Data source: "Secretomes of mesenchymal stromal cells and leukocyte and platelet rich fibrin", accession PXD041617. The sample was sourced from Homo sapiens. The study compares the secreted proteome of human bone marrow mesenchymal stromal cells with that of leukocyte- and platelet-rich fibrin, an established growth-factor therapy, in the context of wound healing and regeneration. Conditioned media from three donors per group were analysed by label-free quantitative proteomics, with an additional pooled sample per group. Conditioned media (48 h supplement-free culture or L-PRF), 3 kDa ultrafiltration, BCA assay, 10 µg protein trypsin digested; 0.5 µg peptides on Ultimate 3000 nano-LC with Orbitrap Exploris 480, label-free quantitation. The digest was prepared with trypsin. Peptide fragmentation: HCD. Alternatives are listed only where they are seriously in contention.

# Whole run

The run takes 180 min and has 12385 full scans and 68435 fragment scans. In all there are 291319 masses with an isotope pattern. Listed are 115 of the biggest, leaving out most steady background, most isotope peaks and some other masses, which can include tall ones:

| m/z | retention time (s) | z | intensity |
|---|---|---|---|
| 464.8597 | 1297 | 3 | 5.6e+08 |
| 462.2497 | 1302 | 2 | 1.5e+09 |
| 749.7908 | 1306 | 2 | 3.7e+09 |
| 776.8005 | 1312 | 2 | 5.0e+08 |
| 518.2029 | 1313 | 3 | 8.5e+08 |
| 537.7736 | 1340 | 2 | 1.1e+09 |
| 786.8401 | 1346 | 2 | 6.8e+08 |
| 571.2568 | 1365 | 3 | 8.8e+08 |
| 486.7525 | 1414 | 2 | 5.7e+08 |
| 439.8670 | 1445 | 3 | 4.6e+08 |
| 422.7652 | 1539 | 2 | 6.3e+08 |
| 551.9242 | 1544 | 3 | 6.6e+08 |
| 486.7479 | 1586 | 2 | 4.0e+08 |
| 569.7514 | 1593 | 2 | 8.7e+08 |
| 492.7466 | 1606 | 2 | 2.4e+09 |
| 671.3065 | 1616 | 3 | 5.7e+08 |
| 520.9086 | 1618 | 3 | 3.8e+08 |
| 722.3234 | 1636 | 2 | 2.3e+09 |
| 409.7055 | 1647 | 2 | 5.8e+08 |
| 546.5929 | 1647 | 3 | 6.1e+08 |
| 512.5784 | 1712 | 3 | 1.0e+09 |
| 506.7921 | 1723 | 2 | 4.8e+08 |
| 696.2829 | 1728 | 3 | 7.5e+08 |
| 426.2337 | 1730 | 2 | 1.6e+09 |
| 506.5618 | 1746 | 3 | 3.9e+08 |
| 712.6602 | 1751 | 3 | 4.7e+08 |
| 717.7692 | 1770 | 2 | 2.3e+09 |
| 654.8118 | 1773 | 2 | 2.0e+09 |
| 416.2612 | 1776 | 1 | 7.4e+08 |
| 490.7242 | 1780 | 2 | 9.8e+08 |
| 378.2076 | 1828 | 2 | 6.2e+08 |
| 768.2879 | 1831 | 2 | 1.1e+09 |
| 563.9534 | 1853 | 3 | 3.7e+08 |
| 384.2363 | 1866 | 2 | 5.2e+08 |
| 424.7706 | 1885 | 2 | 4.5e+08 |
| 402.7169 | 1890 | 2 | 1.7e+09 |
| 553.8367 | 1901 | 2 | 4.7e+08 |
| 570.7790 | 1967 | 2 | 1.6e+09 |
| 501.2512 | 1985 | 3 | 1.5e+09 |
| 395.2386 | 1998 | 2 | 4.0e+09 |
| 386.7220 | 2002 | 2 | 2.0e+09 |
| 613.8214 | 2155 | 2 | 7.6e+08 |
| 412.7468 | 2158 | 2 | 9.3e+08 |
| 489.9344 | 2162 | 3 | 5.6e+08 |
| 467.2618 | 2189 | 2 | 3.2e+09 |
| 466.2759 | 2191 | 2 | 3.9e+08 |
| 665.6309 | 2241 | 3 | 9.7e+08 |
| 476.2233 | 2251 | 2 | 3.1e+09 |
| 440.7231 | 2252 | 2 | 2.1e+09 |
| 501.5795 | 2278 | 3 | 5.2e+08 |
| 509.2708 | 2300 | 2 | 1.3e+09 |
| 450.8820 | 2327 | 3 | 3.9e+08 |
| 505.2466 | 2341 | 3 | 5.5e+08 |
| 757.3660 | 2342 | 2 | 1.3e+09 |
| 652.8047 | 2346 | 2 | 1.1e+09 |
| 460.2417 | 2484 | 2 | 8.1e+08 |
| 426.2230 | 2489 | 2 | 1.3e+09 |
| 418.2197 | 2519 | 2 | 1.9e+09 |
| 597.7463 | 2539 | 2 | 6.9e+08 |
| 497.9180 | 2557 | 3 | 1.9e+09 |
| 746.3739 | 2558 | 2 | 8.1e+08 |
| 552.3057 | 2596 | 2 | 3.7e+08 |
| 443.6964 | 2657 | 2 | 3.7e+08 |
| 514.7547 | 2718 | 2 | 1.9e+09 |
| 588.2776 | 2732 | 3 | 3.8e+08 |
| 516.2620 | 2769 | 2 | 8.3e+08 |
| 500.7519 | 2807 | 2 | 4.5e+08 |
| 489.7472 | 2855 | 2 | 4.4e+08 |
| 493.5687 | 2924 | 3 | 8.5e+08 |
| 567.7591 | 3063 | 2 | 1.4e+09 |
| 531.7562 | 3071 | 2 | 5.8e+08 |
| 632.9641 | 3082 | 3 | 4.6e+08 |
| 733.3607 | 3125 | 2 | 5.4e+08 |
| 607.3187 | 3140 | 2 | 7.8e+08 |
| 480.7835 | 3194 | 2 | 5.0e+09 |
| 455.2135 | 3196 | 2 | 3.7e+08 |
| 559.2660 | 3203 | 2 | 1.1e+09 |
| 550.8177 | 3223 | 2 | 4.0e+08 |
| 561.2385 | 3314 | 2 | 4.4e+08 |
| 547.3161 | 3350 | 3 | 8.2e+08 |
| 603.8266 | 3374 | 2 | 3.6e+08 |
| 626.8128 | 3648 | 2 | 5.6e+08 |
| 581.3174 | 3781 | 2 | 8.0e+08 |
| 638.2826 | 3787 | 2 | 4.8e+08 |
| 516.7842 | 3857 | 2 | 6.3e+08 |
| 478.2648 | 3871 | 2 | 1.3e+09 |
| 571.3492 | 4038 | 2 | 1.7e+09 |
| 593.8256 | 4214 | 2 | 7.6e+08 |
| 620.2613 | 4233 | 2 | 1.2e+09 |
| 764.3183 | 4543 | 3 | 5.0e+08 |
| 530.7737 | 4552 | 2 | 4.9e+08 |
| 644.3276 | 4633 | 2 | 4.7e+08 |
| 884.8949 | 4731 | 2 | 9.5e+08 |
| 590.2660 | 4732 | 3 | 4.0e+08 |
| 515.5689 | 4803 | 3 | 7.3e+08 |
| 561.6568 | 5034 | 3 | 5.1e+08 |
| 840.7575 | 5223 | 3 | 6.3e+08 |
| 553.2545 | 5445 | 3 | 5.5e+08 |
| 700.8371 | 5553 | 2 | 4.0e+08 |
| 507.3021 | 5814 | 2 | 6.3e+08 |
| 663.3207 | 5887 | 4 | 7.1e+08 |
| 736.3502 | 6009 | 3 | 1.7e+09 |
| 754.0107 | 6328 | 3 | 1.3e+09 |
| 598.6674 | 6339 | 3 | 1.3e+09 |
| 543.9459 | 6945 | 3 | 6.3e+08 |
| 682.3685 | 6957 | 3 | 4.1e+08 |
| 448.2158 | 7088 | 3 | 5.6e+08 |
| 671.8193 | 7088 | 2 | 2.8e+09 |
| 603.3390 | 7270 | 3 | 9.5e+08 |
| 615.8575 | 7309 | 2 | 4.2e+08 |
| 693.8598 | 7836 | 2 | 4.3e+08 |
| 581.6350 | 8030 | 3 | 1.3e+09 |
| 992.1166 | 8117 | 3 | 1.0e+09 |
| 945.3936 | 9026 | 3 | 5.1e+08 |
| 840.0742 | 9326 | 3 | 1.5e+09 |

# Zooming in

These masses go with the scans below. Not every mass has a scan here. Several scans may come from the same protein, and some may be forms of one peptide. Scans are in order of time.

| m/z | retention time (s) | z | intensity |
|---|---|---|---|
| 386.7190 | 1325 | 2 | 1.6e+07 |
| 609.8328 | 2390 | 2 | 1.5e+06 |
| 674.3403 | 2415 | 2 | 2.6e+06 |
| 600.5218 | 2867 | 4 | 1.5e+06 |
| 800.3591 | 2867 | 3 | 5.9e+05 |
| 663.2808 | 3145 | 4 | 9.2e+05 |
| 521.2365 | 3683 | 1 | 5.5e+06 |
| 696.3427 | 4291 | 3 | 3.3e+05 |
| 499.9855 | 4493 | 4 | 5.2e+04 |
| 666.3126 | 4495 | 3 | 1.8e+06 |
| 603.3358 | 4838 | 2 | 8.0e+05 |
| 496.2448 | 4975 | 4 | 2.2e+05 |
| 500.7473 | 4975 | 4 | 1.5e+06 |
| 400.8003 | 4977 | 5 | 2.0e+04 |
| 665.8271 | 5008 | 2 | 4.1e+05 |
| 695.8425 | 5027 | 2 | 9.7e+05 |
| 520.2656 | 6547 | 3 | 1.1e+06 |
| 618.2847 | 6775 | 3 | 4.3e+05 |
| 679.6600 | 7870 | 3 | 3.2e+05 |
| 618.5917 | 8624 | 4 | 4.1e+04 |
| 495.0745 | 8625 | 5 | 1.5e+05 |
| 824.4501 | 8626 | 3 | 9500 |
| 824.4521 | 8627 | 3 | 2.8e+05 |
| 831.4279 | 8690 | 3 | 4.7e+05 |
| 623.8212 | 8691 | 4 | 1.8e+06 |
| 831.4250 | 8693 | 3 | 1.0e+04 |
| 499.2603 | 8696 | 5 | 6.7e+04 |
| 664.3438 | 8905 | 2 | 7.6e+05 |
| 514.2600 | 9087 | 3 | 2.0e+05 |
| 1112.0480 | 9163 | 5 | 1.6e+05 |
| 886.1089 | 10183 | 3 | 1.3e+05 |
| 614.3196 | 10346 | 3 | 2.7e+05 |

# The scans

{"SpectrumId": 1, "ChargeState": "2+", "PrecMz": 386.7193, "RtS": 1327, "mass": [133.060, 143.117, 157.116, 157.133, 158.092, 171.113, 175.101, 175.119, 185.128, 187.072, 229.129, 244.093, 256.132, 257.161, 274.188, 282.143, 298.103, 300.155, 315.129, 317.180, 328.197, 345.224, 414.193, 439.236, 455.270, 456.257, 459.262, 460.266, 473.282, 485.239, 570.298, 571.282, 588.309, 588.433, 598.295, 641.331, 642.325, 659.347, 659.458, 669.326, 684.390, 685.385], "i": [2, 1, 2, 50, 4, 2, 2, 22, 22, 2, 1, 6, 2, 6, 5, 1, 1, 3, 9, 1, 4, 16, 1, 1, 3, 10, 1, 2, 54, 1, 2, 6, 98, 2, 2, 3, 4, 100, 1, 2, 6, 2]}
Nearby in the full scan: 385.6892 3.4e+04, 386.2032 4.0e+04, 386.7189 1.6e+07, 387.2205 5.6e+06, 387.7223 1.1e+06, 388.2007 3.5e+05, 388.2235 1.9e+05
Peaks accounted for: 175.12 (y1 +R); 274.19 (y2 +V); 345.22 (y3 +A); 473.28 (y4 +Q); 588.31 (y5 +D); 659.35 (y6 +A); 185.13 (b2 +LA); 300.16 (b3 +D); 158.09 (y1-NH3); 257.16 (y2-NH3); 328.20 (y3-NH3); 455.27 (y4-H2O); 456.26 (y4-NH3); 570.30 (y5-H2O); 571.28 (y5-NH3); 641.33 (y6-H2O); 642.33 (y6-NH3); 282.14 (b3-H2O); 157.13 (a2); 143.12 (AV-CO internal); 171.11 (AV internal); 187.07 (AD internal); 244.09 (DQ internal); 315.13 (ADQ internal)
Proposed peptide: LADQAVR (confidence 0.99)

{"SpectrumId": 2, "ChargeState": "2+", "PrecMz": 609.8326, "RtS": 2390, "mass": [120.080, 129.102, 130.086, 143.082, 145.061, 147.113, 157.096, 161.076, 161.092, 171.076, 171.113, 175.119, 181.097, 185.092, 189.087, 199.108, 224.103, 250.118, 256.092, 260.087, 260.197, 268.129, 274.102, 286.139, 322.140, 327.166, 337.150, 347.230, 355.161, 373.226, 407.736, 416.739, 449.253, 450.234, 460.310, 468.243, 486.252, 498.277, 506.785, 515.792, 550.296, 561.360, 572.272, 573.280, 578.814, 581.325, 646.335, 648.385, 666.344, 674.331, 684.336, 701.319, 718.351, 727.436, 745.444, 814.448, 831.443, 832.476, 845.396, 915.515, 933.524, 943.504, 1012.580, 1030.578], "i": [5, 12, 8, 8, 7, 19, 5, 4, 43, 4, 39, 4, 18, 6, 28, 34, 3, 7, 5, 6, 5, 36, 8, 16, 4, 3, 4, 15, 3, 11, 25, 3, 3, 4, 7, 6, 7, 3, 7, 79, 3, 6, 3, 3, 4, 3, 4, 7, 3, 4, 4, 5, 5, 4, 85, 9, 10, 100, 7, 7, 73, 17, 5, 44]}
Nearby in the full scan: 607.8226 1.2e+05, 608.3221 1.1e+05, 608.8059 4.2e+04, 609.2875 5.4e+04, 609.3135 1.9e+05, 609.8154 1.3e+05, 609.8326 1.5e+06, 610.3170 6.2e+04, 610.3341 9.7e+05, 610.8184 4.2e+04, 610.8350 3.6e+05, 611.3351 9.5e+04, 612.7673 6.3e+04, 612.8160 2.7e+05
Peaks accounted for: 147.11 (y1 +K); 260.20 (y2 +L); 347.23 (y3 +S); 460.31 (y4 +L); 561.36 (y5 +T); 648.39 (y6 +S); 745.44 (y7 +P); 373.23 (y7²⁺); 832.48 (y8 +S); 416.74 (y8²⁺); 933.52 (y9 +T); 1030.58 (y10 +P); 515.79 (y10²⁺); 189.09 (b2 +TS); 286.14 (b3 +P); 129.10 (y1-H2O); 130.09 (y1-NH3); 727.44 (y7-H2O); 407.74 (y8-H2O²⁺); 915.52 (y9-H2O); 506.79 (y10-H2O²⁺); 171.08 (b2-H2O); 268.13 (b3-H2O); 161.09 (a2); 157.10 (SP-CO internal); 171.11 (PT-CO internal); 181.10 (PT-H2O internal); 185.09 (SP internal); 199.11 (PT internal); 486.25 (PSTLS internal)
Proposed peptide: TSPTSPSTLSLK (confidence 0.99)

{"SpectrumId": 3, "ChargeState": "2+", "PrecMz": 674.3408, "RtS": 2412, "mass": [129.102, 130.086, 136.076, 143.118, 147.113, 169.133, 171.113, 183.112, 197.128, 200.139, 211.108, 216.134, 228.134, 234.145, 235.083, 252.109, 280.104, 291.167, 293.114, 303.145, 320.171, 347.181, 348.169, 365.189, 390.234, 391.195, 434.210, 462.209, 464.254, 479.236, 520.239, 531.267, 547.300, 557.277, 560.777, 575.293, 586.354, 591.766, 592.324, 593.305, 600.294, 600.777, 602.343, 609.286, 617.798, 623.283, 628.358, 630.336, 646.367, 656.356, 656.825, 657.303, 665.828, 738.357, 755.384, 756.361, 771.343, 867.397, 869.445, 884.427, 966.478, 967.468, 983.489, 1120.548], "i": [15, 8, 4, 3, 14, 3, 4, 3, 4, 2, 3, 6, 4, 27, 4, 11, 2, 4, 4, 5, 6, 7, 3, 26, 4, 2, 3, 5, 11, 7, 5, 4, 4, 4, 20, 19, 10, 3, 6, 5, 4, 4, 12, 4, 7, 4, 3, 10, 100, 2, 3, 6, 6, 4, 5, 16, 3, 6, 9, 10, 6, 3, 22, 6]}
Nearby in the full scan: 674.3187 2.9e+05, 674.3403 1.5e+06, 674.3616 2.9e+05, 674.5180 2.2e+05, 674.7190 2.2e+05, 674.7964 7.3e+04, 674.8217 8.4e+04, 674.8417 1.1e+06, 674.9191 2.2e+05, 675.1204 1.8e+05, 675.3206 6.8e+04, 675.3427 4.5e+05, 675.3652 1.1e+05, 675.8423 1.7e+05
Peaks accounted for: 147.11 (y1 +K); 234.15 (y2 +S); 464.25 (y4 +VM); 756.36 (y6 +YE); 869.45 (y7 +L); 1120.55 (y9 +HN); 560.78 (y9²⁺); 617.80 (y10²⁺ +N); 228.13 (b2 +LN); 479.24 (b4 +HN); 592.32 (b5 +L); 755.38 (b6 +Y); 884.43 (b7 +E); 983.49 (b8 +V); 129.10 (y1-H2O); 130.09 (y1-NH3); 216.13 (y2-H2O); 609.29 (y10-NH3²⁺); 211.11 (b2-NH3); 347.18 (b3-H2O); 348.17 (b3-NH3); 462.21 (b4-NH3); 575.29 (b5-NH3); 738.36 (b6-NH3); 867.40 (b7-NH3); 200.14 (a2); 665.83 (precursor-NH3²⁺); 252.11 (NH internal); 293.11 (YE internal); 391.20 (NLY internal); 520.24 (NLYE internal); 136.08 (immonium Y)
Proposed peptide: LNHNLYEVMSK (confidence 0.99)

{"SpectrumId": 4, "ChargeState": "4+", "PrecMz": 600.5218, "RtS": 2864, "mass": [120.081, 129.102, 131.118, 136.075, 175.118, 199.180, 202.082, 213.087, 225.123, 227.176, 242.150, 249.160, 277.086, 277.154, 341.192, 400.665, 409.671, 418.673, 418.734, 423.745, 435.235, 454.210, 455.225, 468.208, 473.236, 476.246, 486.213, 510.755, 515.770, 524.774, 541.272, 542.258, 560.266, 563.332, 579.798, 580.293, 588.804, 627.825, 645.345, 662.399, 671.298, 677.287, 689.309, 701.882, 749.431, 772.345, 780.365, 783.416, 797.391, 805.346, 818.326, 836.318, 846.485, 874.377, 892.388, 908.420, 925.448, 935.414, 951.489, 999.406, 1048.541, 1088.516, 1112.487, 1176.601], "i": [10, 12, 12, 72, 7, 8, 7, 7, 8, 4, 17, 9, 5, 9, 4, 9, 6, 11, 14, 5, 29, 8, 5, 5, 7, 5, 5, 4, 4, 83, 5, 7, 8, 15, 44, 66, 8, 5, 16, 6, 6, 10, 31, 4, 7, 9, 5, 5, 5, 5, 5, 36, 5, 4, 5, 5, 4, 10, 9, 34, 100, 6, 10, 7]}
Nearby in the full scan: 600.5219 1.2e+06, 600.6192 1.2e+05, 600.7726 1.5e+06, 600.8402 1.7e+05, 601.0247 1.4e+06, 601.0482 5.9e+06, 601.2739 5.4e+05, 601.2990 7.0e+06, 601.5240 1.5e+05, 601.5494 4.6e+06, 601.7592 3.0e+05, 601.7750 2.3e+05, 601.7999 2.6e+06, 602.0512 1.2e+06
Peaks accounted for: 341.19 (y3 +GHK); 541.27 (y5 +AE); 797.39 (y7 +QQ); 925.45 (y8 +Q); 1088.52 (y9 +Y); 677.29 (b5); 805.35 (b6 +Q); 892.39 (b7 +S); 129.10 (y1-H2O); 780.37 (y7-NH3); 908.42 (y8-NH3); 874.38 (b7-H2O); 120.08 (immonium F); 136.08 (immonium Y)
Proposed peptide: DERFEQSASNFYQQQAEGHK (confidence 0.90)

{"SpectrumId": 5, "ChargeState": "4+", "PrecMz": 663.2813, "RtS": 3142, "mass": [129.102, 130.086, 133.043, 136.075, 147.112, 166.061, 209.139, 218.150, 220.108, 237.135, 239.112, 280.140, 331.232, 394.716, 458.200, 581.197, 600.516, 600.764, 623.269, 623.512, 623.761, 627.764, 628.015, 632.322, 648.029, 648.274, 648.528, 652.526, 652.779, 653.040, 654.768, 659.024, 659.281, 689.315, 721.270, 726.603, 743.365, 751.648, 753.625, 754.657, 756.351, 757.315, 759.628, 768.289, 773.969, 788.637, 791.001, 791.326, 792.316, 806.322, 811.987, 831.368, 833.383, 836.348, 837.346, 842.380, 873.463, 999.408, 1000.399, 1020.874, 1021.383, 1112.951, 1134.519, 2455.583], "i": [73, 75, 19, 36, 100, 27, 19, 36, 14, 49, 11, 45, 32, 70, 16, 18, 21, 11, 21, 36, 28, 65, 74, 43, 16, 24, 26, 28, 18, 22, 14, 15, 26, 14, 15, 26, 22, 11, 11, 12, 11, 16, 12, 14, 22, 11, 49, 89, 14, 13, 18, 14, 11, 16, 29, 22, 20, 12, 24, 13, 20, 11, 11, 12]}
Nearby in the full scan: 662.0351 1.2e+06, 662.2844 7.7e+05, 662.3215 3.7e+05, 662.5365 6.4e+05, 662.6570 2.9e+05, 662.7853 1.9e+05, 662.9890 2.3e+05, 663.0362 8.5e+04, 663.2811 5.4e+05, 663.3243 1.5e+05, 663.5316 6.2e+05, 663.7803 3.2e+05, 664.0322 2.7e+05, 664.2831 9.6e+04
Peaks accounted for: 147.11 (y1 +K); 218.15 (y2 +A); 331.23 (y3 +L); 394.72 (y7²⁺); 1134.52 (y10 +C[Carbamidomethyl]AD); 237.14 (b2 +VH); 581.20 (b9²⁺); 773.97 (b19³⁺); 129.10 (y1-H2O); 130.09 (y1-NH3); 209.14 (a2); 659.02 (precursor-NH3⁴⁺); 458.20 (ADDR internal); 133.04 (immonium C(cam)); 659.28 (precursor-NH3⁴⁺ iso1)
Proposed peptide: VHKEC[Carbamidomethyl]C[Carbamidomethyl]HGDLLEC[Carbamidomethyl]ADDRADLAK plus a calcium ion in place of two protons (+37.947 Da), site not determined (confidence 0.40)

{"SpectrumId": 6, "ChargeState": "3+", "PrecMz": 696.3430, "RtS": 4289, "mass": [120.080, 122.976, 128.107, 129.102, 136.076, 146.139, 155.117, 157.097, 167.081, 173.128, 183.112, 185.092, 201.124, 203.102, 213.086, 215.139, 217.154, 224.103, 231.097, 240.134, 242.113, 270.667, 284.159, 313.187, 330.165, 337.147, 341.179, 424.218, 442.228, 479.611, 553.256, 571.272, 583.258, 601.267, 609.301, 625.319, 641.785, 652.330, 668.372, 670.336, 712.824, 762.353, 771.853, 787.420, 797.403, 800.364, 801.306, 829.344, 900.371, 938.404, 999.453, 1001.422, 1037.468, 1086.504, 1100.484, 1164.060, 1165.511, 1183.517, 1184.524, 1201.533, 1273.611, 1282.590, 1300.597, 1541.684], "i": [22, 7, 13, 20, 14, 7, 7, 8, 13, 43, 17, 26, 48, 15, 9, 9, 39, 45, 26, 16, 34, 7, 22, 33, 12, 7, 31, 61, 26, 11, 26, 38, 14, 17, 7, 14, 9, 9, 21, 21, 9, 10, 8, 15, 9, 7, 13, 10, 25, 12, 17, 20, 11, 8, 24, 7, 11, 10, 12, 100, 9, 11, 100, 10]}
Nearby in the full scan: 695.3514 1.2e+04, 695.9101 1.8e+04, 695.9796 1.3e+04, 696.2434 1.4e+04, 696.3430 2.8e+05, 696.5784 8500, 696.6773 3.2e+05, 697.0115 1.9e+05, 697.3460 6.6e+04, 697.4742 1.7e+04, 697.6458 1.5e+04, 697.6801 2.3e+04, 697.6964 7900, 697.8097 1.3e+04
Peaks accounted for: 217.15 (y2 +VV); 787.42 (y8); 201.12 (b2 +VT); 797.40 (b8); 1086.50 (b11 +SDS); 1201.53 (b12 +D); 601.27 (b12²⁺); 1300.60 (b13 +V); 1541.68 (b16 +PSG); 183.11 (b2-H2O); 284.16 (b3-H2O); 1183.52 (b12-H2O); 1282.59 (b13-H2O); 762.35 (b16-H2O²⁺); 173.13 (a2); 224.10 (PSG-H2O internal); 242.11 (PSG internal); 330.17 (VTE internal); 341.18 (VPSG internal); 442.23 (PSGVT internal); 571.27 (PSGVTE internal); 1184.52 (b12-H2O iso1)
Proposed peptide: VTTVASHTSDSDVPSGVTEVV (confidence 0.90)

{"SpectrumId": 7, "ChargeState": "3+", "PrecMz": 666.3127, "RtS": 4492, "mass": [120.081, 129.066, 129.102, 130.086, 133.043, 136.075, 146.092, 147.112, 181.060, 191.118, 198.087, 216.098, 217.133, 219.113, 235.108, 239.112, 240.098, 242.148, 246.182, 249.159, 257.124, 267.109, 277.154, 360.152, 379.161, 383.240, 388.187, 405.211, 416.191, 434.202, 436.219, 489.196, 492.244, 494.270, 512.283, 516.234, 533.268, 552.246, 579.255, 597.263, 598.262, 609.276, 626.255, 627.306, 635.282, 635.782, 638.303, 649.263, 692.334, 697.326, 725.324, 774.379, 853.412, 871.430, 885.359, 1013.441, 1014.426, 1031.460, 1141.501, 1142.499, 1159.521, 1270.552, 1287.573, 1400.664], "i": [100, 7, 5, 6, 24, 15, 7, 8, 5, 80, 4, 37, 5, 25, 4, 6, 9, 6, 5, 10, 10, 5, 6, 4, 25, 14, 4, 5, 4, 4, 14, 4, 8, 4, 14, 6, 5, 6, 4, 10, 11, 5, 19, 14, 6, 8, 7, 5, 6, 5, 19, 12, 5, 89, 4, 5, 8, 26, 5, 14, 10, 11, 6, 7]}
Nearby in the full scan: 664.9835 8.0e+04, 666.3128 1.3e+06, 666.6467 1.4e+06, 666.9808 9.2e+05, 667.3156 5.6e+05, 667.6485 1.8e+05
Peaks accounted for: 147.11 (y1 +K); 246.18 (y2 +V); 383.24 (y3 +H); 512.28 (y4 +E); 627.31 (y5 +D); 774.38 (y6 +F); 871.43 (y7 +P); 436.22 (y7²⁺); 1031.46 (y8 +C[Carbamidomethyl]); 516.23 (y8²⁺); 1159.52 (y9 +Q); 1287.57 (y10 +Q); 1400.66 (y11 +L); 219.11 (b2 +AF); 434.20 (b4 +SQ); 597.26 (b5 +Y); 129.10 (y1-H2O); 130.09 (y1-NH3); 494.27 (y4-H2O); 853.41 (y7-H2O); 1013.44 (y8-H2O); 1014.43 (y8-NH3); 1141.50 (y9-H2O); 1142.50 (y9-NH3); 1270.55 (y10-NH3); 635.28 (y10-H2O²⁺); 635.78 (y10-NH3²⁺); 416.19 (b4-H2O); 579.26 (b5-H2O); 692.33 (b6-H2O); 191.12 (a2); 198.09 (SQ-H2O internal); 216.10 (SQ internal); 235.11 (FS internal); 239.11 (EH-CO internal); 242.15 (LQ internal); 249.16 (YL-CO internal); 257.12 (QQ internal); 267.11 (EH internal); 277.15 (YL internal); 379.16 (SQY internal); 405.21 (QYL internal); 489.20 (PFDE internal); 492.24 (SQYL internal); 533.27 (QYLQ internal); 626.26 (PFDEH internal); 725.32 (PFDEHV internal); 120.08 (immonium F); 133.04 (immonium C(cam)); 136.08 (immonium Y)
Proposed peptide: AFSQYLQQC[Carbamidomethyl]PFDEHVK (confidence 0.99)

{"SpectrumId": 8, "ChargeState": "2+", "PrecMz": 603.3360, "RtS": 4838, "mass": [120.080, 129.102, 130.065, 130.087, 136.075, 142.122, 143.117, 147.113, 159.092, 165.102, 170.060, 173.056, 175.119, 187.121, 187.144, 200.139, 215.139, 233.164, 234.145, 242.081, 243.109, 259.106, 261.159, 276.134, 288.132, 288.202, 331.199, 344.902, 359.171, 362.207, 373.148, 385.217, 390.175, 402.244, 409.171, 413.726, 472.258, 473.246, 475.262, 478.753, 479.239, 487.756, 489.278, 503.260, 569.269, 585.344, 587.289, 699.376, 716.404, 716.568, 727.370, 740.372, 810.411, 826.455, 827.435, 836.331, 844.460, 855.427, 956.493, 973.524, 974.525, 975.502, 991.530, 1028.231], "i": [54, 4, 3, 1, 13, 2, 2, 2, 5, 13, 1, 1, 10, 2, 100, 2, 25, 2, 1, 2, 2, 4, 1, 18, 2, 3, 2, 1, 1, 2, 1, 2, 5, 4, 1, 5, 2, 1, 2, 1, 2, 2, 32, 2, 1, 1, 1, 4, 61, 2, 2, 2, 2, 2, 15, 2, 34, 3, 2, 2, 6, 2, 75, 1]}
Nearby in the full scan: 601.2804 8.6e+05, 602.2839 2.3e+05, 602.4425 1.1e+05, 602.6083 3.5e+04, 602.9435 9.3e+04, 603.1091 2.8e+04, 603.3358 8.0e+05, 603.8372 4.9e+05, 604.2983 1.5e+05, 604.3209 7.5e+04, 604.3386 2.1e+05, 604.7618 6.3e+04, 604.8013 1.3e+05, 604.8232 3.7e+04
Peaks accounted for: 175.12 (y1 +R); 288.20 (y2 +L); 402.24 (y3 +N); 489.28 (y4 +S); 716.40 (y6 +NI); 844.46 (y7 +Q); 991.53 (y8 +F); 215.14 (b2 +TI); 362.21 (b3 +F); 385.22 (y3-NH3); 826.46 (y7-H2O); 827.44 (y7-NH3); 413.73 (y7-H2O²⁺); 973.52 (y8-H2O); 487.76 (y8-NH3²⁺); 472.26 (b4-H2O); 699.38 (b6-H2O); 187.14 (a2); 233.16 (IF-CO internal); 243.11 (QN internal); 261.16 (IF internal); 276.13 (FQ internal); 390.18 (FQN internal); 503.26 (IFQN internal); 120.08 (immonium F)
Proposed peptide: TIFQNISNLR (confidence 0.99)

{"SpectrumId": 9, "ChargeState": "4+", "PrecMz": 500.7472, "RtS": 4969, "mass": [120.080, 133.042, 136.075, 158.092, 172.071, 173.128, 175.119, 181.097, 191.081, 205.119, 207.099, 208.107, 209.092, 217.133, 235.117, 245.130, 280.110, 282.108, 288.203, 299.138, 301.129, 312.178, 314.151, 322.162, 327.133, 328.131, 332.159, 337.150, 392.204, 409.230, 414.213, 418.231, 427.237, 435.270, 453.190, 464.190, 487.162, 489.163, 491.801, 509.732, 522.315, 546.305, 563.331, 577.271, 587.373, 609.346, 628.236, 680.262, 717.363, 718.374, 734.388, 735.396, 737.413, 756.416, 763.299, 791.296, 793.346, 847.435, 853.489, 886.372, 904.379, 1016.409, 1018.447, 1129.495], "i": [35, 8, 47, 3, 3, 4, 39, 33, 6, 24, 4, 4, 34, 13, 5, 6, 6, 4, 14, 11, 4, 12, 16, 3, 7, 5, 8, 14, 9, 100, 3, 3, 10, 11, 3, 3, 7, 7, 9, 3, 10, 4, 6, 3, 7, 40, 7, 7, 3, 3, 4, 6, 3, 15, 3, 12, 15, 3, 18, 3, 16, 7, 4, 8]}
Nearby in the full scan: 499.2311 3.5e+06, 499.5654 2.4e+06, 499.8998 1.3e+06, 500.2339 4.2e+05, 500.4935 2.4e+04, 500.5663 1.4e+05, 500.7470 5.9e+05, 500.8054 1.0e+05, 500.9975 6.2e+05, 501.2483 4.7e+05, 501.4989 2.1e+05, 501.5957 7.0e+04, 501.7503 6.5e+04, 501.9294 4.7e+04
Peaks accounted for: 175.12 (y1 +R); 312.18 (y2 +H); 409.23 (y3 +P); 205.12 (y3²⁺); 522.32 (y4 +L); 609.35 (y5 +S); 756.42 (y6 +F); 427.24 (y7²⁺ +P); 158.09 (y1-NH3); 392.20 (y3-NH3); 418.23 (y7-H2O²⁺); 209.09 (b2-H2O); 337.15 (b3-H2O); 1016.41 (b8-H2O); 1129.50 (b9-H2O); 217.13 (PF-CO internal); 235.12 (PH internal); 245.13 (PF internal); 301.13 (YH internal); 314.15 (PFS-H2O internal); 332.16 (PFS internal); 414.21 (HYL internal); 464.19 (YHY internal); 120.08 (immonium F); 136.08 (immonium Y)
Proposed peptide: EPQDTYHYLPFSLPHR (confidence 0.90)

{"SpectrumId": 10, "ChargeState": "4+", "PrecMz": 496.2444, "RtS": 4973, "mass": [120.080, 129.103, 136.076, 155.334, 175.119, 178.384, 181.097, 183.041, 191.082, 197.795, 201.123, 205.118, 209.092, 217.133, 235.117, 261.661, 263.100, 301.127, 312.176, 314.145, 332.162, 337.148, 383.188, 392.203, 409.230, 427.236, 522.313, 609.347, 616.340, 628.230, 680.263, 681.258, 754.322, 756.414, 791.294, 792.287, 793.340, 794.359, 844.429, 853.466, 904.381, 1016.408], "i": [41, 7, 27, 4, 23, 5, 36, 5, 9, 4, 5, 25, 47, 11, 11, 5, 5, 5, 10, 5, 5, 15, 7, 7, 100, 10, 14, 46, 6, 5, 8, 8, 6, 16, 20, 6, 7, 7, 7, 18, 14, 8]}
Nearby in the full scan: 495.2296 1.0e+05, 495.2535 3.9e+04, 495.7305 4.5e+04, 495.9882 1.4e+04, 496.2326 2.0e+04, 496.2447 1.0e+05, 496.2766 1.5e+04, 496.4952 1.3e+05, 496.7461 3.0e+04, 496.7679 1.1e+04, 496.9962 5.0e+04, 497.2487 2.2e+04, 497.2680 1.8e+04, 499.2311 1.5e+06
Compared with scan 9, this peptide measures about 18.01 Da lighter. Shared peaks include scan 9's y1, y2, y3, y3²⁺, y4, y5, y6 and y7²⁺.
Peaks accounted for: 175.12 (y1 +R); 312.18 (y2 +H); 409.23 (y3 +P); 205.12 (y3²⁺); 522.31 (y4 +L); 261.66 (y4²⁺); 609.35 (y5 +S); 756.41 (y6 +F); 853.47 (y7 +P); 427.24 (y7²⁺); 209.09 (b2 +[Glu->pyro-Glu]-EP); 337.15 (b3 +Q); 1016.41 (b8); 392.20 (y3-NH3); 191.08 (b2-H2O); 181.10 (a2); 201.12 (SL internal); 235.12 (PH internal); 301.13 (YH internal); 332.16 (PFS internal); 120.08 (immonium F); 136.08 (immonium Y)
Proposed peptide: [Glu->pyro-Glu]-EPQDTYHYLPFSLPHR (confidence 0.70)

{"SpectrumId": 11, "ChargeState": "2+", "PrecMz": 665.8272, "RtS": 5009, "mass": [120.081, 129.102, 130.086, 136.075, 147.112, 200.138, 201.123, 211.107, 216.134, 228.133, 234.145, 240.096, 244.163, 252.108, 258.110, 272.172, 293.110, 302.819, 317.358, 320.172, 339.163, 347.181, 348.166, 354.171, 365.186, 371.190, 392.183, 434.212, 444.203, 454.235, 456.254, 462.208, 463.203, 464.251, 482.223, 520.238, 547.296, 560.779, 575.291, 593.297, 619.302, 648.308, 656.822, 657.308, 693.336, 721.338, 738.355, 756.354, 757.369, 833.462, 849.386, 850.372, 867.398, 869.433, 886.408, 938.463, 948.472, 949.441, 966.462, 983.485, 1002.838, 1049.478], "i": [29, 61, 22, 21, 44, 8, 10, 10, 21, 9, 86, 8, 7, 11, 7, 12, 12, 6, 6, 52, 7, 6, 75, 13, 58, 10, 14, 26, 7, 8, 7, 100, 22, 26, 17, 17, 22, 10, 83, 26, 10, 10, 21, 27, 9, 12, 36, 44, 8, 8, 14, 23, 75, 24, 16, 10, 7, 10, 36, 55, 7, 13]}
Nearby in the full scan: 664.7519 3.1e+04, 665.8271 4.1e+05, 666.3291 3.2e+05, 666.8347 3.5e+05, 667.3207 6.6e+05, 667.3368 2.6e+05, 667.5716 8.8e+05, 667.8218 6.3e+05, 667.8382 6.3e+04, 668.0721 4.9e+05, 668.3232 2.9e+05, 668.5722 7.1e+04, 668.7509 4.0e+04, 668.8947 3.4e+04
Against scan 3, the neutral mass is about 17.03 Da lighter. The peaks in common include scan 3's y1, y2, y4, y6, y7 and y9²⁺. Moved by the same mass: scan 3's b2 to 211.11, b4 to 462.21, b5 to 575.29, b6 to 738.36, b7 to 867.40.
Peaks accounted for: 147.11 (y1 +K); 234.15 (y2 +S); 365.19 (y3 +M); 464.25 (y4 +V); 593.30 (y5 +E); 756.35 (y6 +Y); 869.43 (y7 +L); 983.49 (y8 +N); 560.78 (y9²⁺ +H); 211.11 (b2 +LN[Ammonia-loss]); 348.17 (b3 +H); 462.21 (b4 +N); 575.29 (b5 +L); 738.36 (b6 +Y); 867.40 (b7 +E); 966.46 (b8 +V); 129.10 (y1-H2O); 130.09 (y1-NH3); 216.13 (y2-H2O); 444.20 (b4-H2O); 721.34 (b6-NH3); 849.39 (b7-H2O); 850.37 (b7-NH3); 949.44 (b8-NH3); 320.17 (a3); 434.21 (a4); 547.30 (a5); 656.82 (precursor-H2O²⁺); 657.31 (precursor-NH3²⁺); 200.14 (NL-CO internal); 228.13 (NL internal); 252.11 (HN internal); 293.11 (YE internal); 392.18 (YEV internal); 520.24 (NLYE internal); 136.08 (immonium Y)
Proposed peptide: LN[Ammonia-loss]HNLYEVMSK (confidence 0.75)

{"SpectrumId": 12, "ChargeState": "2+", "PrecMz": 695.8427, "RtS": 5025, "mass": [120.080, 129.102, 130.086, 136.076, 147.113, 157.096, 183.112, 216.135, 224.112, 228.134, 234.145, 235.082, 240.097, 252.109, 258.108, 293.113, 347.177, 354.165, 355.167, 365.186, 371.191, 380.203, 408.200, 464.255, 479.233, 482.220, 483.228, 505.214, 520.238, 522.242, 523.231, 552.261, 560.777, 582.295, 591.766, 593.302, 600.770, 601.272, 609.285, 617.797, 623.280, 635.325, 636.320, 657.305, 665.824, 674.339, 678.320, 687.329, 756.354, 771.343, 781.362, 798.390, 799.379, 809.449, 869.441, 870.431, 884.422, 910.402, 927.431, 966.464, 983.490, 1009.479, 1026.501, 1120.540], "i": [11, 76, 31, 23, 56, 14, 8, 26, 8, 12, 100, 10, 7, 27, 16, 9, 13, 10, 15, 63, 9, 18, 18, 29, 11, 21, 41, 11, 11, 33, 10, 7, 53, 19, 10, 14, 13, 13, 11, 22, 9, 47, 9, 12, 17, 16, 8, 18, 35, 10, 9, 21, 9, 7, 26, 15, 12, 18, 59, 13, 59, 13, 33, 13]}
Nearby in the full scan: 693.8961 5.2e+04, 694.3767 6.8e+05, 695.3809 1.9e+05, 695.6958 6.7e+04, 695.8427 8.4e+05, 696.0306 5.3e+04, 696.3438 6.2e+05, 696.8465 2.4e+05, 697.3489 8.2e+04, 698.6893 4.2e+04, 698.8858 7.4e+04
Compared with scan 3, the neutral mass is about 43.00 Da heavier. Shared peaks include scan 3's y1, y2, y4, y6, y7, y9, y9²⁺ and y10²⁺. Moved by the same mass: scan 3's b4 to 522.24, b5 to 635.33, b6 to 798.39, b7 to 927.43, b8 to 1026.50.
Peaks accounted for: 147.11 (y1 +K); 234.15 (y2 +S); 365.19 (y3 +M); 464.26 (y4 +V); 593.30 (y5 +E); 756.35 (y6 +Y); 869.44 (y7 +L); 983.49 (y8 +N); 1120.54 (y9 +H); 560.78 (y9²⁺); 617.80 (y10²⁺ +N); 157.10 (b1 +[Carbamyl]-L); 408.20 (b3 +NH); 522.24 (b4 +N); 635.33 (b5 +L); 798.39 (b6 +Y); 927.43 (b7 +E); 1026.50 (b8 +V); 130.09 (y1-NH3); 216.14 (y2-H2O); 347.18 (y3-H2O); 966.46 (y8-NH3); 552.26 (y9-NH3²⁺); 609.29 (y10-NH3²⁺); 505.21 (b4-NH3); 781.36 (b6-NH3); 910.40 (b7-NH3); 1009.48 (b8-NH3); 129.10 (a1); 380.20 (a3); 687.33 (precursor-NH3²⁺); 224.11 (NH-CO internal); 228.13 (NL internal); 252.11 (NH internal); 293.11 (YE internal); 479.23 (NHNL internal); 520.24 (NLYE internal); 136.08 (immonium Y)
Proposed peptide: [Carbamyl]-LNHNLYEVMSK (confidence 0.90)

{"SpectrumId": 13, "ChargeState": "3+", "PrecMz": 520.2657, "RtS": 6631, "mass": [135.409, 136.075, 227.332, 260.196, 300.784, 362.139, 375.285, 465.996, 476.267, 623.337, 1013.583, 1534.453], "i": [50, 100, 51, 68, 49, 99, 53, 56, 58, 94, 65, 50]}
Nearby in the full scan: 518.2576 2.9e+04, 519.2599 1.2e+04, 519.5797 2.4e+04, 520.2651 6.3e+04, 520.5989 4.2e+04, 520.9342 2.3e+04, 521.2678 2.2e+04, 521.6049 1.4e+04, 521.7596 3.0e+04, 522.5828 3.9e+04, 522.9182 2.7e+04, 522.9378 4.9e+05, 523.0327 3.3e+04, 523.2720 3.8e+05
Peaks accounted for: 260.20 (y2 +IK); 476.27 (y4 +SE); 623.34 (y5 +F); 362.14 (b3 +TME); 136.08 (immonium Y)
Proposed peptide: TMEIYVAQFSEIK (confidence 0.90)

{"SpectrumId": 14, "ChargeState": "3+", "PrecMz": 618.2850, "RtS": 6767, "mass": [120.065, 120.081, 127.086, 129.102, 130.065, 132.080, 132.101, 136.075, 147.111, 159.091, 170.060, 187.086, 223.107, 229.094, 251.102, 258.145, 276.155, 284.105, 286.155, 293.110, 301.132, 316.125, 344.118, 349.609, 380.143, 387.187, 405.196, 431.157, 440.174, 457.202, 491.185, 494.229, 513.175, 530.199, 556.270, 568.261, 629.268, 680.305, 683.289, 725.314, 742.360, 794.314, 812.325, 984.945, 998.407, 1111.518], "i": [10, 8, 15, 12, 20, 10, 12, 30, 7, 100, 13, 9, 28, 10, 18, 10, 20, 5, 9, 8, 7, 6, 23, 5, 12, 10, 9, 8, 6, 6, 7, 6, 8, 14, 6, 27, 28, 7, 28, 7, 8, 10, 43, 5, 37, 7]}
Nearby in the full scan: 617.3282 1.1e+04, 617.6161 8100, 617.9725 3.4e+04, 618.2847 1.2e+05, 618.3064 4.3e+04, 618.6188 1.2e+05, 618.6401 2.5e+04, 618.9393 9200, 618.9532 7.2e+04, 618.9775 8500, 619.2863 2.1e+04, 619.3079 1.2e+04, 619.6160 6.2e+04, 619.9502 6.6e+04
Peaks accounted for: 147.11 (y1 +K); 276.16 (y2 +E); 405.20 (y3 +E); 568.26 (y4 +Y); 683.29 (y5 +D); 812.33 (y6 +E); 998.41 (y7 +W); 286.16 (b2 +VW); 629.27 (b5 +NND); 742.36 (b6 +L); 129.10 (y1-H2O); 258.15 (y2-H2O); 387.19 (y3-H2O); 794.31 (y6-H2O); 725.31 (b6-NH3); 229.09 (NN internal); 293.11 (YE internal); 301.13 (WN internal); 344.12 (NND internal); 431.16 (WED internal); 457.20 (NNDL internal); 530.20 (WNND internal); 136.08 (immonium Y); 159.09 (immonium W)
Proposed peptide: VWNNDLLWEDYEEK (confidence 0.98)

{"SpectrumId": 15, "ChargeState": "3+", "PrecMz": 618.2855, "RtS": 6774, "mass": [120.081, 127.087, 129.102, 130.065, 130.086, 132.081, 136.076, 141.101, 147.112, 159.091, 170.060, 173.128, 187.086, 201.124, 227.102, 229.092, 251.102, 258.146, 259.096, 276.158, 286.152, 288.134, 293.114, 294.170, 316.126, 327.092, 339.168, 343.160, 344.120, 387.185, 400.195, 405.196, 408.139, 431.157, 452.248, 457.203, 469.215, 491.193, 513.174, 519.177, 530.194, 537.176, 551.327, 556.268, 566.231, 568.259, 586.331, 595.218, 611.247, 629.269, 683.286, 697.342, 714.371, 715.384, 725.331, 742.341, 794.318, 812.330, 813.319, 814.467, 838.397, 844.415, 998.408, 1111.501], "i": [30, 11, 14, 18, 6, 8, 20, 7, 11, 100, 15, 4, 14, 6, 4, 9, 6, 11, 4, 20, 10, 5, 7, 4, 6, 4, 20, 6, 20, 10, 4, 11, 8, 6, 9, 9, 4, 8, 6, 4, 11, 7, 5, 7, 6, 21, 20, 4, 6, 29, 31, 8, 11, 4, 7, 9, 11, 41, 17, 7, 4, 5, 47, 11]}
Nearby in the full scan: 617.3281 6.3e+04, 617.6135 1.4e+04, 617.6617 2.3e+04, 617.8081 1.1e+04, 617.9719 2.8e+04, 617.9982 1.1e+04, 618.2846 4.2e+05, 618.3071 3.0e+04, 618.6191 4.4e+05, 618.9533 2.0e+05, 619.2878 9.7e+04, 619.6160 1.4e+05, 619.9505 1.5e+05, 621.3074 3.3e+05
Same precursor as scan 14 and at about the same time. Recurring here: that scan's b5, y1, y2, y3, y4, y5, y6 and y7.
Peaks accounted for: 147.11 (y1 +K); 276.16 (y2 +E); 405.20 (y3 +E); 568.26 (y4 +Y); 683.29 (y5 +D); 812.33 (y6 +E); 998.41 (y7 +W); 1111.50 (y8 +L); 286.15 (b2 +VW); 400.20 (b3 +N); 629.27 (b5 +ND); 742.34 (b6 +L); 129.10 (y1-H2O); 130.09 (y1-NH3); 258.15 (y2-H2O); 387.19 (y3-H2O); 794.32 (y6-H2O); 491.19 (y7-NH3²⁺); 611.25 (b5-H2O); 725.33 (b6-NH3); 838.40 (b7-NH3); 229.09 (NN internal); 288.13 (WE-CO internal); 293.11 (YE internal); 316.13 (WE internal); 343.16 (NDL internal); 344.12 (NND internal); 408.14 (EDY internal); 431.16 (WED internal); 457.20 (NNDL internal); 530.19 (WNND internal); 136.08 (immonium Y); 159.09 (immonium W)
Proposed peptide: VWNNDLLWEDYEEK (confidence 0.98)

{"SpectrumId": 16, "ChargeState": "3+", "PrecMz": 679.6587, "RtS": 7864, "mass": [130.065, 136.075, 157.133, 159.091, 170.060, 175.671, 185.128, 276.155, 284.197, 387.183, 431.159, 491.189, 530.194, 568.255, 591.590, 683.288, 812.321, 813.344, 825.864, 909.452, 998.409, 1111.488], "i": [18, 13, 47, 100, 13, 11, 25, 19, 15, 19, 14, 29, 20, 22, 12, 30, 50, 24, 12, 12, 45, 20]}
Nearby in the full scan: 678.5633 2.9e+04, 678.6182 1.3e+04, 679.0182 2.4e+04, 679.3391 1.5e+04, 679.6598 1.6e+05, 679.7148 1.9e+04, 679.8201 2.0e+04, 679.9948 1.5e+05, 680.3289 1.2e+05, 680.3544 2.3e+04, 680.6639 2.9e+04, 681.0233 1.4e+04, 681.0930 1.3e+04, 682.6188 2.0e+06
Against scan 15, this peptide measures about 184.12 Da heavier. Recurring here: scan 15's y2, y4, y5, y7 and y8.
Peaks accounted for: 276.16 (y2 +EK); 568.26 (y4 +YE); 683.29 (y5 +D); 998.41 (y7 +WE); 1111.49 (y8 +L); 185.13 (b2 +AI); 284.20 (b3 +V); 387.18 (y3-H2O); 491.19 (y7-NH3²⁺); 909.45 (b8-NH3); 157.13 (a2); 136.08 (immonium Y); 159.09 (immonium W)
Proposed peptide: AIVWNNDLLWEDYEEK (confidence 0.99)

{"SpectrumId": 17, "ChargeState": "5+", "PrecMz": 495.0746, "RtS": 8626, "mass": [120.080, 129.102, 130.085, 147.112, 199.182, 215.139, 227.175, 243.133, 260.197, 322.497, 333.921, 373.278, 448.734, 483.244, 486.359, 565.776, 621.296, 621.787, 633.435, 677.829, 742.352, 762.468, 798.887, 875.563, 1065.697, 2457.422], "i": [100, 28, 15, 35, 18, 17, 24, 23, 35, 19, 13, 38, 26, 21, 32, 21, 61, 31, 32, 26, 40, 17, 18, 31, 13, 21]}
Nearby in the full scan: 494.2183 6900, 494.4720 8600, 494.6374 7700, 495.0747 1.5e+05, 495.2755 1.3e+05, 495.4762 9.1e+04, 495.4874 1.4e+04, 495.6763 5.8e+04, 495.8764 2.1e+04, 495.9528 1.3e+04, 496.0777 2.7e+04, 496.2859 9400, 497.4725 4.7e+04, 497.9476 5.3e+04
Peaks accounted for: 147.11 (y1 +K); 260.20 (y2 +L); 373.28 (y3 +L); 486.36 (y4 +L); 633.44 (y5 +F); 762.47 (y6 +E); 875.56 (y7 +L); 448.73 (b8²⁺); 621.30 (b11²⁺ +C[Carbamidomethyl]GQ); 677.83 (b12²⁺ +L); 742.35 (b13²⁺ +E); 798.89 (b14²⁺ +I); 129.10 (y1-H2O); 130.09 (y1-NH3); 215.14 (LE-CO internal); 227.18 (IL internal); 243.13 (LE internal); 120.08 (immonium F)
Proposed peptide: KPLHYAADC[Carbamidomethyl]GQLEILEFLLLK (confidence 0.99)

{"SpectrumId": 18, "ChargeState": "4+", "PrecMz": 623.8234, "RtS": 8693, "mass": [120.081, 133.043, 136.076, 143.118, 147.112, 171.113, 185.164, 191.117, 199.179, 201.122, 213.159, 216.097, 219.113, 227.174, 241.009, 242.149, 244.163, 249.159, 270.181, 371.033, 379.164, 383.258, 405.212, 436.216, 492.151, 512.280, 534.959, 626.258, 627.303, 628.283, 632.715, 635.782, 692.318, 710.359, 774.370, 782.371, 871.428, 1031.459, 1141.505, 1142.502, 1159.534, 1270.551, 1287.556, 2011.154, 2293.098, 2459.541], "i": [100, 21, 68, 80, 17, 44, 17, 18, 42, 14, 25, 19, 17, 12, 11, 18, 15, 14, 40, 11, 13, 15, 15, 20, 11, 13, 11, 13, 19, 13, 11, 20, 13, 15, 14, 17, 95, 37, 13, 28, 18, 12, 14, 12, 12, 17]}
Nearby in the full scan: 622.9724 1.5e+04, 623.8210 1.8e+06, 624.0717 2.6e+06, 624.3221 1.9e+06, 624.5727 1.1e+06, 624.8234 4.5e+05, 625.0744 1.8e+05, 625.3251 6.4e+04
Compared with scan 7, this peptide measures about 495.35 Da heavier. Shared peaks include scan 7's y4, y5, y6, y7, y7²⁺, y8, y9 and y10.
Peaks accounted for: 147.11 (y1 +K); 512.28 (y4 +EHV); 627.30 (y5 +D); 774.37 (y6 +F); 871.43 (y7 +P); 436.22 (y7²⁺); 1031.46 (y8 +C[Carbamidomethyl]); 1159.53 (y9 +Q); 1287.56 (y10 +Q); 782.37 (y12²⁺ +YL); 171.11 (b2 +GL); 270.18 (b3 +V); 383.26 (b4 +L); 1141.51 (y9-H2O); 1142.50 (y9-NH3); 1270.55 (y10-NH3); 635.78 (y10-NH3²⁺); 692.32 (y11-NH3²⁺); 143.12 (a2); 185.16 (LV-CO internal); 191.12 (AF-CO internal); 199.18 (LI-CO internal); 213.16 (LV internal); 216.10 (SQ internal); 219.11 (AF internal); 227.17 (LI internal); 242.15 (LQ internal); 405.21 (QYL internal); 626.26 (PFDEH internal); 120.08 (immonium F); 133.04 (immonium C(cam)); 136.08 (immonium Y)
Proposed peptide: GLVLIAFSQYLQQC[Carbamidomethyl]PFDEHVK (confidence 0.99)

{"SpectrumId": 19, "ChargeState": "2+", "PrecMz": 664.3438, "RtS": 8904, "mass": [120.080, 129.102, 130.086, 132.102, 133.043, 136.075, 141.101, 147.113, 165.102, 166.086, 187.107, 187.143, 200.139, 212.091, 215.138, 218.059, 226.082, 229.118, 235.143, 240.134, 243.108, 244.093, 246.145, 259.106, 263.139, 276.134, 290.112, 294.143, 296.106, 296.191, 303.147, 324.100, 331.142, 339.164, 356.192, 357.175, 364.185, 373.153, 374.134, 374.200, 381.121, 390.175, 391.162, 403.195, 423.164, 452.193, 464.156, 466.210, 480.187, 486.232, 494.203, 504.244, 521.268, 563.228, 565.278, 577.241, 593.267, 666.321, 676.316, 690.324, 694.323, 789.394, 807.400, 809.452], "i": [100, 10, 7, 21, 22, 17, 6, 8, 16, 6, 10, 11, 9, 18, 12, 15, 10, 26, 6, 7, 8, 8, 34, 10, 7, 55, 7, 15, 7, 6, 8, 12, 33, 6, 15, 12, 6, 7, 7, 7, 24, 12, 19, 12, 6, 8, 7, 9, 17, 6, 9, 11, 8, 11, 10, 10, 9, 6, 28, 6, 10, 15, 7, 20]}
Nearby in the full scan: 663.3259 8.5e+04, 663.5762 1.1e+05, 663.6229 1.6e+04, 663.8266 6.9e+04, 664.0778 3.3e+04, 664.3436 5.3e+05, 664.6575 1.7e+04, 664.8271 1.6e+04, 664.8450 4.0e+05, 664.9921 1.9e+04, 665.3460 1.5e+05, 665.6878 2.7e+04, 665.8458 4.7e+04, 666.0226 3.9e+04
Peaks accounted for: 132.10 (y1 +I); 246.15 (y2 +N); 374.20 (y3 +Q); 521.27 (y4 +F); 331.14 (b3 +IGC[Carbamidomethyl]); 494.20 (b4 +Y); 593.27 (b5 +V); 694.32 (b6 +T); 807.40 (b7 +I); 229.12 (y2-NH3); 356.19 (y3-H2O); 357.18 (y3-NH3); 504.24 (y4-NH3); 676.32 (b6-H2O); 789.39 (b7-H2O); 303.15 (a3); 466.21 (a4); 565.28 (a5); 666.32 (a6); 187.14 (TI-CO internal); 215.14 (TI internal); 218.06 (GC[Carbamidomethyl] internal); 235.14 (YV-CO internal); 243.11 (QN internal); 263.14 (YV internal); 276.13 (FQ internal); 296.11 (C[Carbamidomethyl]Y-CO internal); 324.10 (C[Carbamidomethyl]Y internal); 364.19 (YVT internal); 381.12 (GC[Carbamidomethyl]Y internal); 390.18 (FQN internal); 423.16 (C[Carbamidomethyl]YV internal); 480.19 (GC[Carbamidomethyl]YV internal); 120.08 (immonium F); 133.04 (immonium C(cam)); 136.08 (immonium Y)
Proposed peptide: IGC[Carbamidomethyl]YVTIFQNI (confidence 0.90)

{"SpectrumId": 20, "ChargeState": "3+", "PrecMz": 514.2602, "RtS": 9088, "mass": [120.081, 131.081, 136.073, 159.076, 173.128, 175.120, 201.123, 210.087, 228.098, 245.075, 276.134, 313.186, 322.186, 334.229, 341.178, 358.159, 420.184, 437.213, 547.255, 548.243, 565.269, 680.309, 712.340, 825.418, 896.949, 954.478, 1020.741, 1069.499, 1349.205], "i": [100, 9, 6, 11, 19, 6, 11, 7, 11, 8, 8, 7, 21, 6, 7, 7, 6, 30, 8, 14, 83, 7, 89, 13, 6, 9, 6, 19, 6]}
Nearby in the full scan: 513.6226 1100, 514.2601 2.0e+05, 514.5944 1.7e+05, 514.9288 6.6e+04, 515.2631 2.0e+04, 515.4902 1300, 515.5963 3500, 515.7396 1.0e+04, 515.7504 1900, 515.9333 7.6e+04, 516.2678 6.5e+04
Peaks accounted for: 322.19 (y2 +RF); 437.21 (y3 +D); 565.27 (y4 +Q); 712.34 (y5 +F); 825.42 (y6 +L); 954.48 (y7 +E); 1069.50 (y8 +D); 159.08 (b2 +AS); 420.18 (y3-NH3); 547.26 (y4-H2O); 548.24 (y4-NH3); 228.10 (b3-H2O); 341.18 (b4-H2O); 131.08 (a2); 173.13 (SI-CO internal); 201.12 (SI internal); 245.08 (DE internal); 276.13 (FQ internal); 358.16 (IDE internal); 120.08 (immonium F)
Proposed peptide: ASSIIDELFQDRF (confidence 0.99)

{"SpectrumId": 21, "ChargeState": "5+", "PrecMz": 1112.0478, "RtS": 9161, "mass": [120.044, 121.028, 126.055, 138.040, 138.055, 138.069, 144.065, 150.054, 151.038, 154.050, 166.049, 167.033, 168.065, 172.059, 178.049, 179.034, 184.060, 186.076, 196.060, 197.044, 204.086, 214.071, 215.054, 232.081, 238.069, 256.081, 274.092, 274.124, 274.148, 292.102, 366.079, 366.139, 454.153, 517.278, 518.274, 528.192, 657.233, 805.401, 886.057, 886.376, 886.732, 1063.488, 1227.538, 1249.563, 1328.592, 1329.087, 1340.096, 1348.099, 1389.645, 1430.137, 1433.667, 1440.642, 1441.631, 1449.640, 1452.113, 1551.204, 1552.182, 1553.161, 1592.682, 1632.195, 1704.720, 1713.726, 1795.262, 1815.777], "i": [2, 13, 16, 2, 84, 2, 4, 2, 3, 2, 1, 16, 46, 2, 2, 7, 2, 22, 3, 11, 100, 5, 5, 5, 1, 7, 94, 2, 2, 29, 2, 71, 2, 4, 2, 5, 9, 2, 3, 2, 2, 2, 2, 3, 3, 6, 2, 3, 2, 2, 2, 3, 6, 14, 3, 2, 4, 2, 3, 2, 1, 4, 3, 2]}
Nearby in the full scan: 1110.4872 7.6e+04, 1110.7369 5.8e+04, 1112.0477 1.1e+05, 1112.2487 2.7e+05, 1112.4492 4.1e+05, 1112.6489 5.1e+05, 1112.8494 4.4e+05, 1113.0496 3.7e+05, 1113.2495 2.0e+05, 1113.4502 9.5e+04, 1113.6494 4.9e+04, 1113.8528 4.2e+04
Peaks accounted for: 517.28 (y4); 805.40 (y6 +C[Carbamidomethyl]K); 1063.49 (y8 +EE); 1249.56 (y9 +W); 138.06 (oxonium HexNAc fragment); 144.07 (oxonium HexNAc fragment); 168.07 (oxonium HexNAc-2H2O); 186.08 (oxonium HexNAc-H2O); 204.09 (oxonium HexNAc); 274.09 (oxonium NeuAc-H2O); 292.10 (oxonium NeuAc); 366.14 (oxonium HexHexNAc); 528.19 (oxonium Hex2HexNAc); 657.23 (oxonium HexHexNAcNeuAc); 1348.10 (Y0²⁺); 1449.64 (Y1²⁺); 1632.20 (Y3²⁺)
Proposed peptide: ELPGVC[Carbamidomethyl]N[Glycan:HexNAc5Hex6NeuAc3]ETMMALWEEC[Carbamidomethyl]KPC[Carbamidomethyl]LK (confidence 0.90)

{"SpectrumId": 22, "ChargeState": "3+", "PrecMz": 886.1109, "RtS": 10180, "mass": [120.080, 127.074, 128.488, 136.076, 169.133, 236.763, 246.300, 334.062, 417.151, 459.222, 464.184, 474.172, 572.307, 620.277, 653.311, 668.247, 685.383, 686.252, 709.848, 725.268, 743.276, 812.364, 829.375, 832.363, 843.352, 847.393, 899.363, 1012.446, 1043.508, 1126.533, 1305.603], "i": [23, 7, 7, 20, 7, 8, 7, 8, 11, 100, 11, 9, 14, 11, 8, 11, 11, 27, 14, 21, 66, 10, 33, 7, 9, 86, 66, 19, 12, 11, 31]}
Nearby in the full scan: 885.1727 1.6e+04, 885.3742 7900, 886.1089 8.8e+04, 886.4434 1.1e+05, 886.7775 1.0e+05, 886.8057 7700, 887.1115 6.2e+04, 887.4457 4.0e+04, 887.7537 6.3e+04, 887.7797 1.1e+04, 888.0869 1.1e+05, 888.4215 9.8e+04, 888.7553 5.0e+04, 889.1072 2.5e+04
Peaks accounted for: 417.15 (y3 +HTC[Carbamidomethyl]); 474.17 (y4 +G); 686.25 (y6 +PD); 743.28 (y7 +G); 899.36 (y9 +GV); 1012.45 (y10 +L); 847.39 (b8); 1043.51 (b10 +PV); 1305.60 (b12 +FD); 668.25 (y6-H2O); 725.27 (y7-H2O); 829.38 (b8-H2O); 459.22 (PVFD internal); 572.31 (PVFDL internal); 685.38 (PVFDLL internal); 120.08 (immonium F)
Proposed peptide: QAFQGDSIPVFDLLILGVGPDGHTC[Carbamidomethyl] (confidence 0.90)

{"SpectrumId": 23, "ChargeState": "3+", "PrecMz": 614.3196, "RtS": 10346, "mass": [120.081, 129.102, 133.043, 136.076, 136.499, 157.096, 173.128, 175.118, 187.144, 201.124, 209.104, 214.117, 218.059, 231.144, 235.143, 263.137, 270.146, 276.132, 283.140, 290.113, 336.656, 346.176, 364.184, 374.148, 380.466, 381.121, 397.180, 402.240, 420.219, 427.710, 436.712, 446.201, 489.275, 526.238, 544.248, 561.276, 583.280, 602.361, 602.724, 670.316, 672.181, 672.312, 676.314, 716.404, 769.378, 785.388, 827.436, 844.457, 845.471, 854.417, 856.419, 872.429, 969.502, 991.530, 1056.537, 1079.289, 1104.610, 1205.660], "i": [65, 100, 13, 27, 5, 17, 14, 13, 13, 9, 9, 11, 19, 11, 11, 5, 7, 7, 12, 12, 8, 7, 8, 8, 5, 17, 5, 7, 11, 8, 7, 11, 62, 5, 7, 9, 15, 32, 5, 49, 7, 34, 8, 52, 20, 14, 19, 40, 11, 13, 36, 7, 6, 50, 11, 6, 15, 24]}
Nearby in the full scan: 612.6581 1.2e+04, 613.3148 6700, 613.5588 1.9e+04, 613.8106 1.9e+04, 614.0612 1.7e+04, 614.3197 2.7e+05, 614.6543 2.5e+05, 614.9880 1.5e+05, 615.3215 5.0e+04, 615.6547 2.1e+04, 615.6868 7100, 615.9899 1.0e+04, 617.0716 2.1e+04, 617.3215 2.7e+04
Against scan 8, the neutral mass is about 635.28 Da heavier. Recurring here: that scan's y1, y4, y6, y7 and y8.
Peaks accounted for: 175.12 (y1 +R); 489.28 (y4 +SNL); 602.36 (y5 +I); 716.40 (y6 +N); 844.46 (y7 +Q); 991.53 (y8 +F); 1104.61 (y9 +I); 1205.66 (y10 +T); 157.10 (b1 +[Carbamyl]-I); 214.12 (b2 +G); 374.15 (b3 +C[Carbamidomethyl]); 827.44 (y7-NH3); 129.10 (a1); 173.13 (VT-CO internal); 201.12 (VT internal); 218.06 (GC[Carbamidomethyl] internal); 235.14 (YV-CO internal); 263.14 (YV internal); 276.13 (FQ internal); 346.18 (YVT-H2O internal); 364.18 (YVT internal); 381.12 (GC[Carbamidomethyl]Y internal); 120.08 (immonium F); 133.04 (immonium C(cam)); 136.08 (immonium Y)
Proposed peptide: [Carbamyl]-IGC[Carbamidomethyl]YVTIFQNISNLR (confidence 0.80)

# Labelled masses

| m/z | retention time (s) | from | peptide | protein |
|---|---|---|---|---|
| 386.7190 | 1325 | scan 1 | LADQAVR | BIN2 |
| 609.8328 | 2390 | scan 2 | TSPTSPSTLSLK | BIN2 |
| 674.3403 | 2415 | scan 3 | LNHNLYEVMSK | BIN2 |
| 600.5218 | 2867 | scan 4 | DERFEQSASNFYQQQAEGHK | BIN2 |
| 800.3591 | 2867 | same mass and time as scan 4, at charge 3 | DERFEQSASNFYQQQAEGHK | BIN2 |
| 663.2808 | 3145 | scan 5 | VHKEC[Carbamidomethyl]C[Carbamidomethyl]HGDLLEC[Carbamidomethyl]ADDRADLAK and a calcium ion in place of two protons (+37.947 Da), position not fixed by the fragments (only a guess) | ALB of Bos taurus, a contaminant, if the peptide is right |
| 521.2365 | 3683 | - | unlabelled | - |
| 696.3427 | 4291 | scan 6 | VTTVASHTSDSDVPSGVTEVV | CLU |
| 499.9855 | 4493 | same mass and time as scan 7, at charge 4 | AFSQYLQQC[Carbamidomethyl]PFDEHVK | ALB of Bos taurus, a contaminant |
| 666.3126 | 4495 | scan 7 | AFSQYLQQC[Carbamidomethyl]PFDEHVK | ALB of Bos taurus, a contaminant |
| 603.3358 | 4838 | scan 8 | TIFQNISNLR | BIN2 |
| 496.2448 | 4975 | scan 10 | [Glu->pyro-Glu]-EPQDTYHYLPFSLPHR (uncertain) | CLU, if the peptide is right |
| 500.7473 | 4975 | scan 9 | EPQDTYHYLPFSLPHR | CLU |
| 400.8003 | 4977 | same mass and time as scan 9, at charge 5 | EPQDTYHYLPFSLPHR | CLU |
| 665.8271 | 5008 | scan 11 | LN[Ammonia-loss]HNLYEVMSK (uncertain) | BIN2, if the peptide is right |
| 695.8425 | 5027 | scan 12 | [Carbamyl]-LNHNLYEVMSK | BIN2 |
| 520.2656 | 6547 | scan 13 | TMEIYVAQFSEIK | BIN2 |
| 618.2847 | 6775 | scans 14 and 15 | VWNNDLLWEDYEEK | BIN2 |
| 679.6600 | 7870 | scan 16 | AIVWNNDLLWEDYEEK | BIN2 |
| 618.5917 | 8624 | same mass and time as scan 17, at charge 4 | KPLHYAADC[Carbamidomethyl]GQLEILEFLLLK | MTPN |
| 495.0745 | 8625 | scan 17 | KPLHYAADC[Carbamidomethyl]GQLEILEFLLLK | MTPN |
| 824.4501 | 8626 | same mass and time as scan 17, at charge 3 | KPLHYAADC[Carbamidomethyl]GQLEILEFLLLK | MTPN |
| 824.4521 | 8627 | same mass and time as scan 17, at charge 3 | KPLHYAADC[Carbamidomethyl]GQLEILEFLLLK | MTPN |
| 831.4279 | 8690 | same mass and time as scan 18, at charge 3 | GLVLIAFSQYLQQC[Carbamidomethyl]PFDEHVK | ALB of Bos taurus, a contaminant |
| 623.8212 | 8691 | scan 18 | GLVLIAFSQYLQQC[Carbamidomethyl]PFDEHVK | ALB of Bos taurus, a contaminant |
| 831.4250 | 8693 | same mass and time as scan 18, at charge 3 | GLVLIAFSQYLQQC[Carbamidomethyl]PFDEHVK | ALB of Bos taurus, a contaminant |
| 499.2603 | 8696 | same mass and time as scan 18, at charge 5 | GLVLIAFSQYLQQC[Carbamidomethyl]PFDEHVK | ALB of Bos taurus, a contaminant |
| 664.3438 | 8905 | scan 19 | IGC[Carbamidomethyl]YVTIFQNI | BIN2 |
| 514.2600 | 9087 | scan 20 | ASSIIDELFQDRF | CLU |
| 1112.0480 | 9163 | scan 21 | ELPGVC[Carbamidomethyl]N[Glycan:HexNAc5Hex6NeuAc3]ETMMALWEEC[Carbamidomethyl]KPC[Carbamidomethyl]LK | CLU |
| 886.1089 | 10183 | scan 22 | QAFQGDSIPVFDLLILGVGPDGHTC[Carbamidomethyl] | PGLS |
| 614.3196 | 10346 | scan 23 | [Carbamyl]-IGC[Carbamidomethyl]YVTIFQNISNLR (uncertain) | BIN2, if the peptide is right |

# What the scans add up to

- Scans 1, 2, 3, 4, 8, 12, 13, 14, 15, 16 and 19: 9 peptides of Bridging integrator 2 (BIN2, Q9UBW5). These scans cover residues 40-59, 101-136, 203-217, 227-237 and 276-287 of its 565 residues. Scans 11 and 23 may belong here too.
- Scans 6, 9, 20 and 21: 4 peptides of Clusterin (CLU, P10909). These scans cover residues 97-118, 183-195, 199-214 and 386-406 of its 449 residues. Scan 10 may belong here too.
- Scans 7 and 18: 2 peptides of Albumin (ALB, P02769, Bos taurus), a common contaminant. These scans cover residues 45-65 of its 607 residues. Scan 5 may belong here too.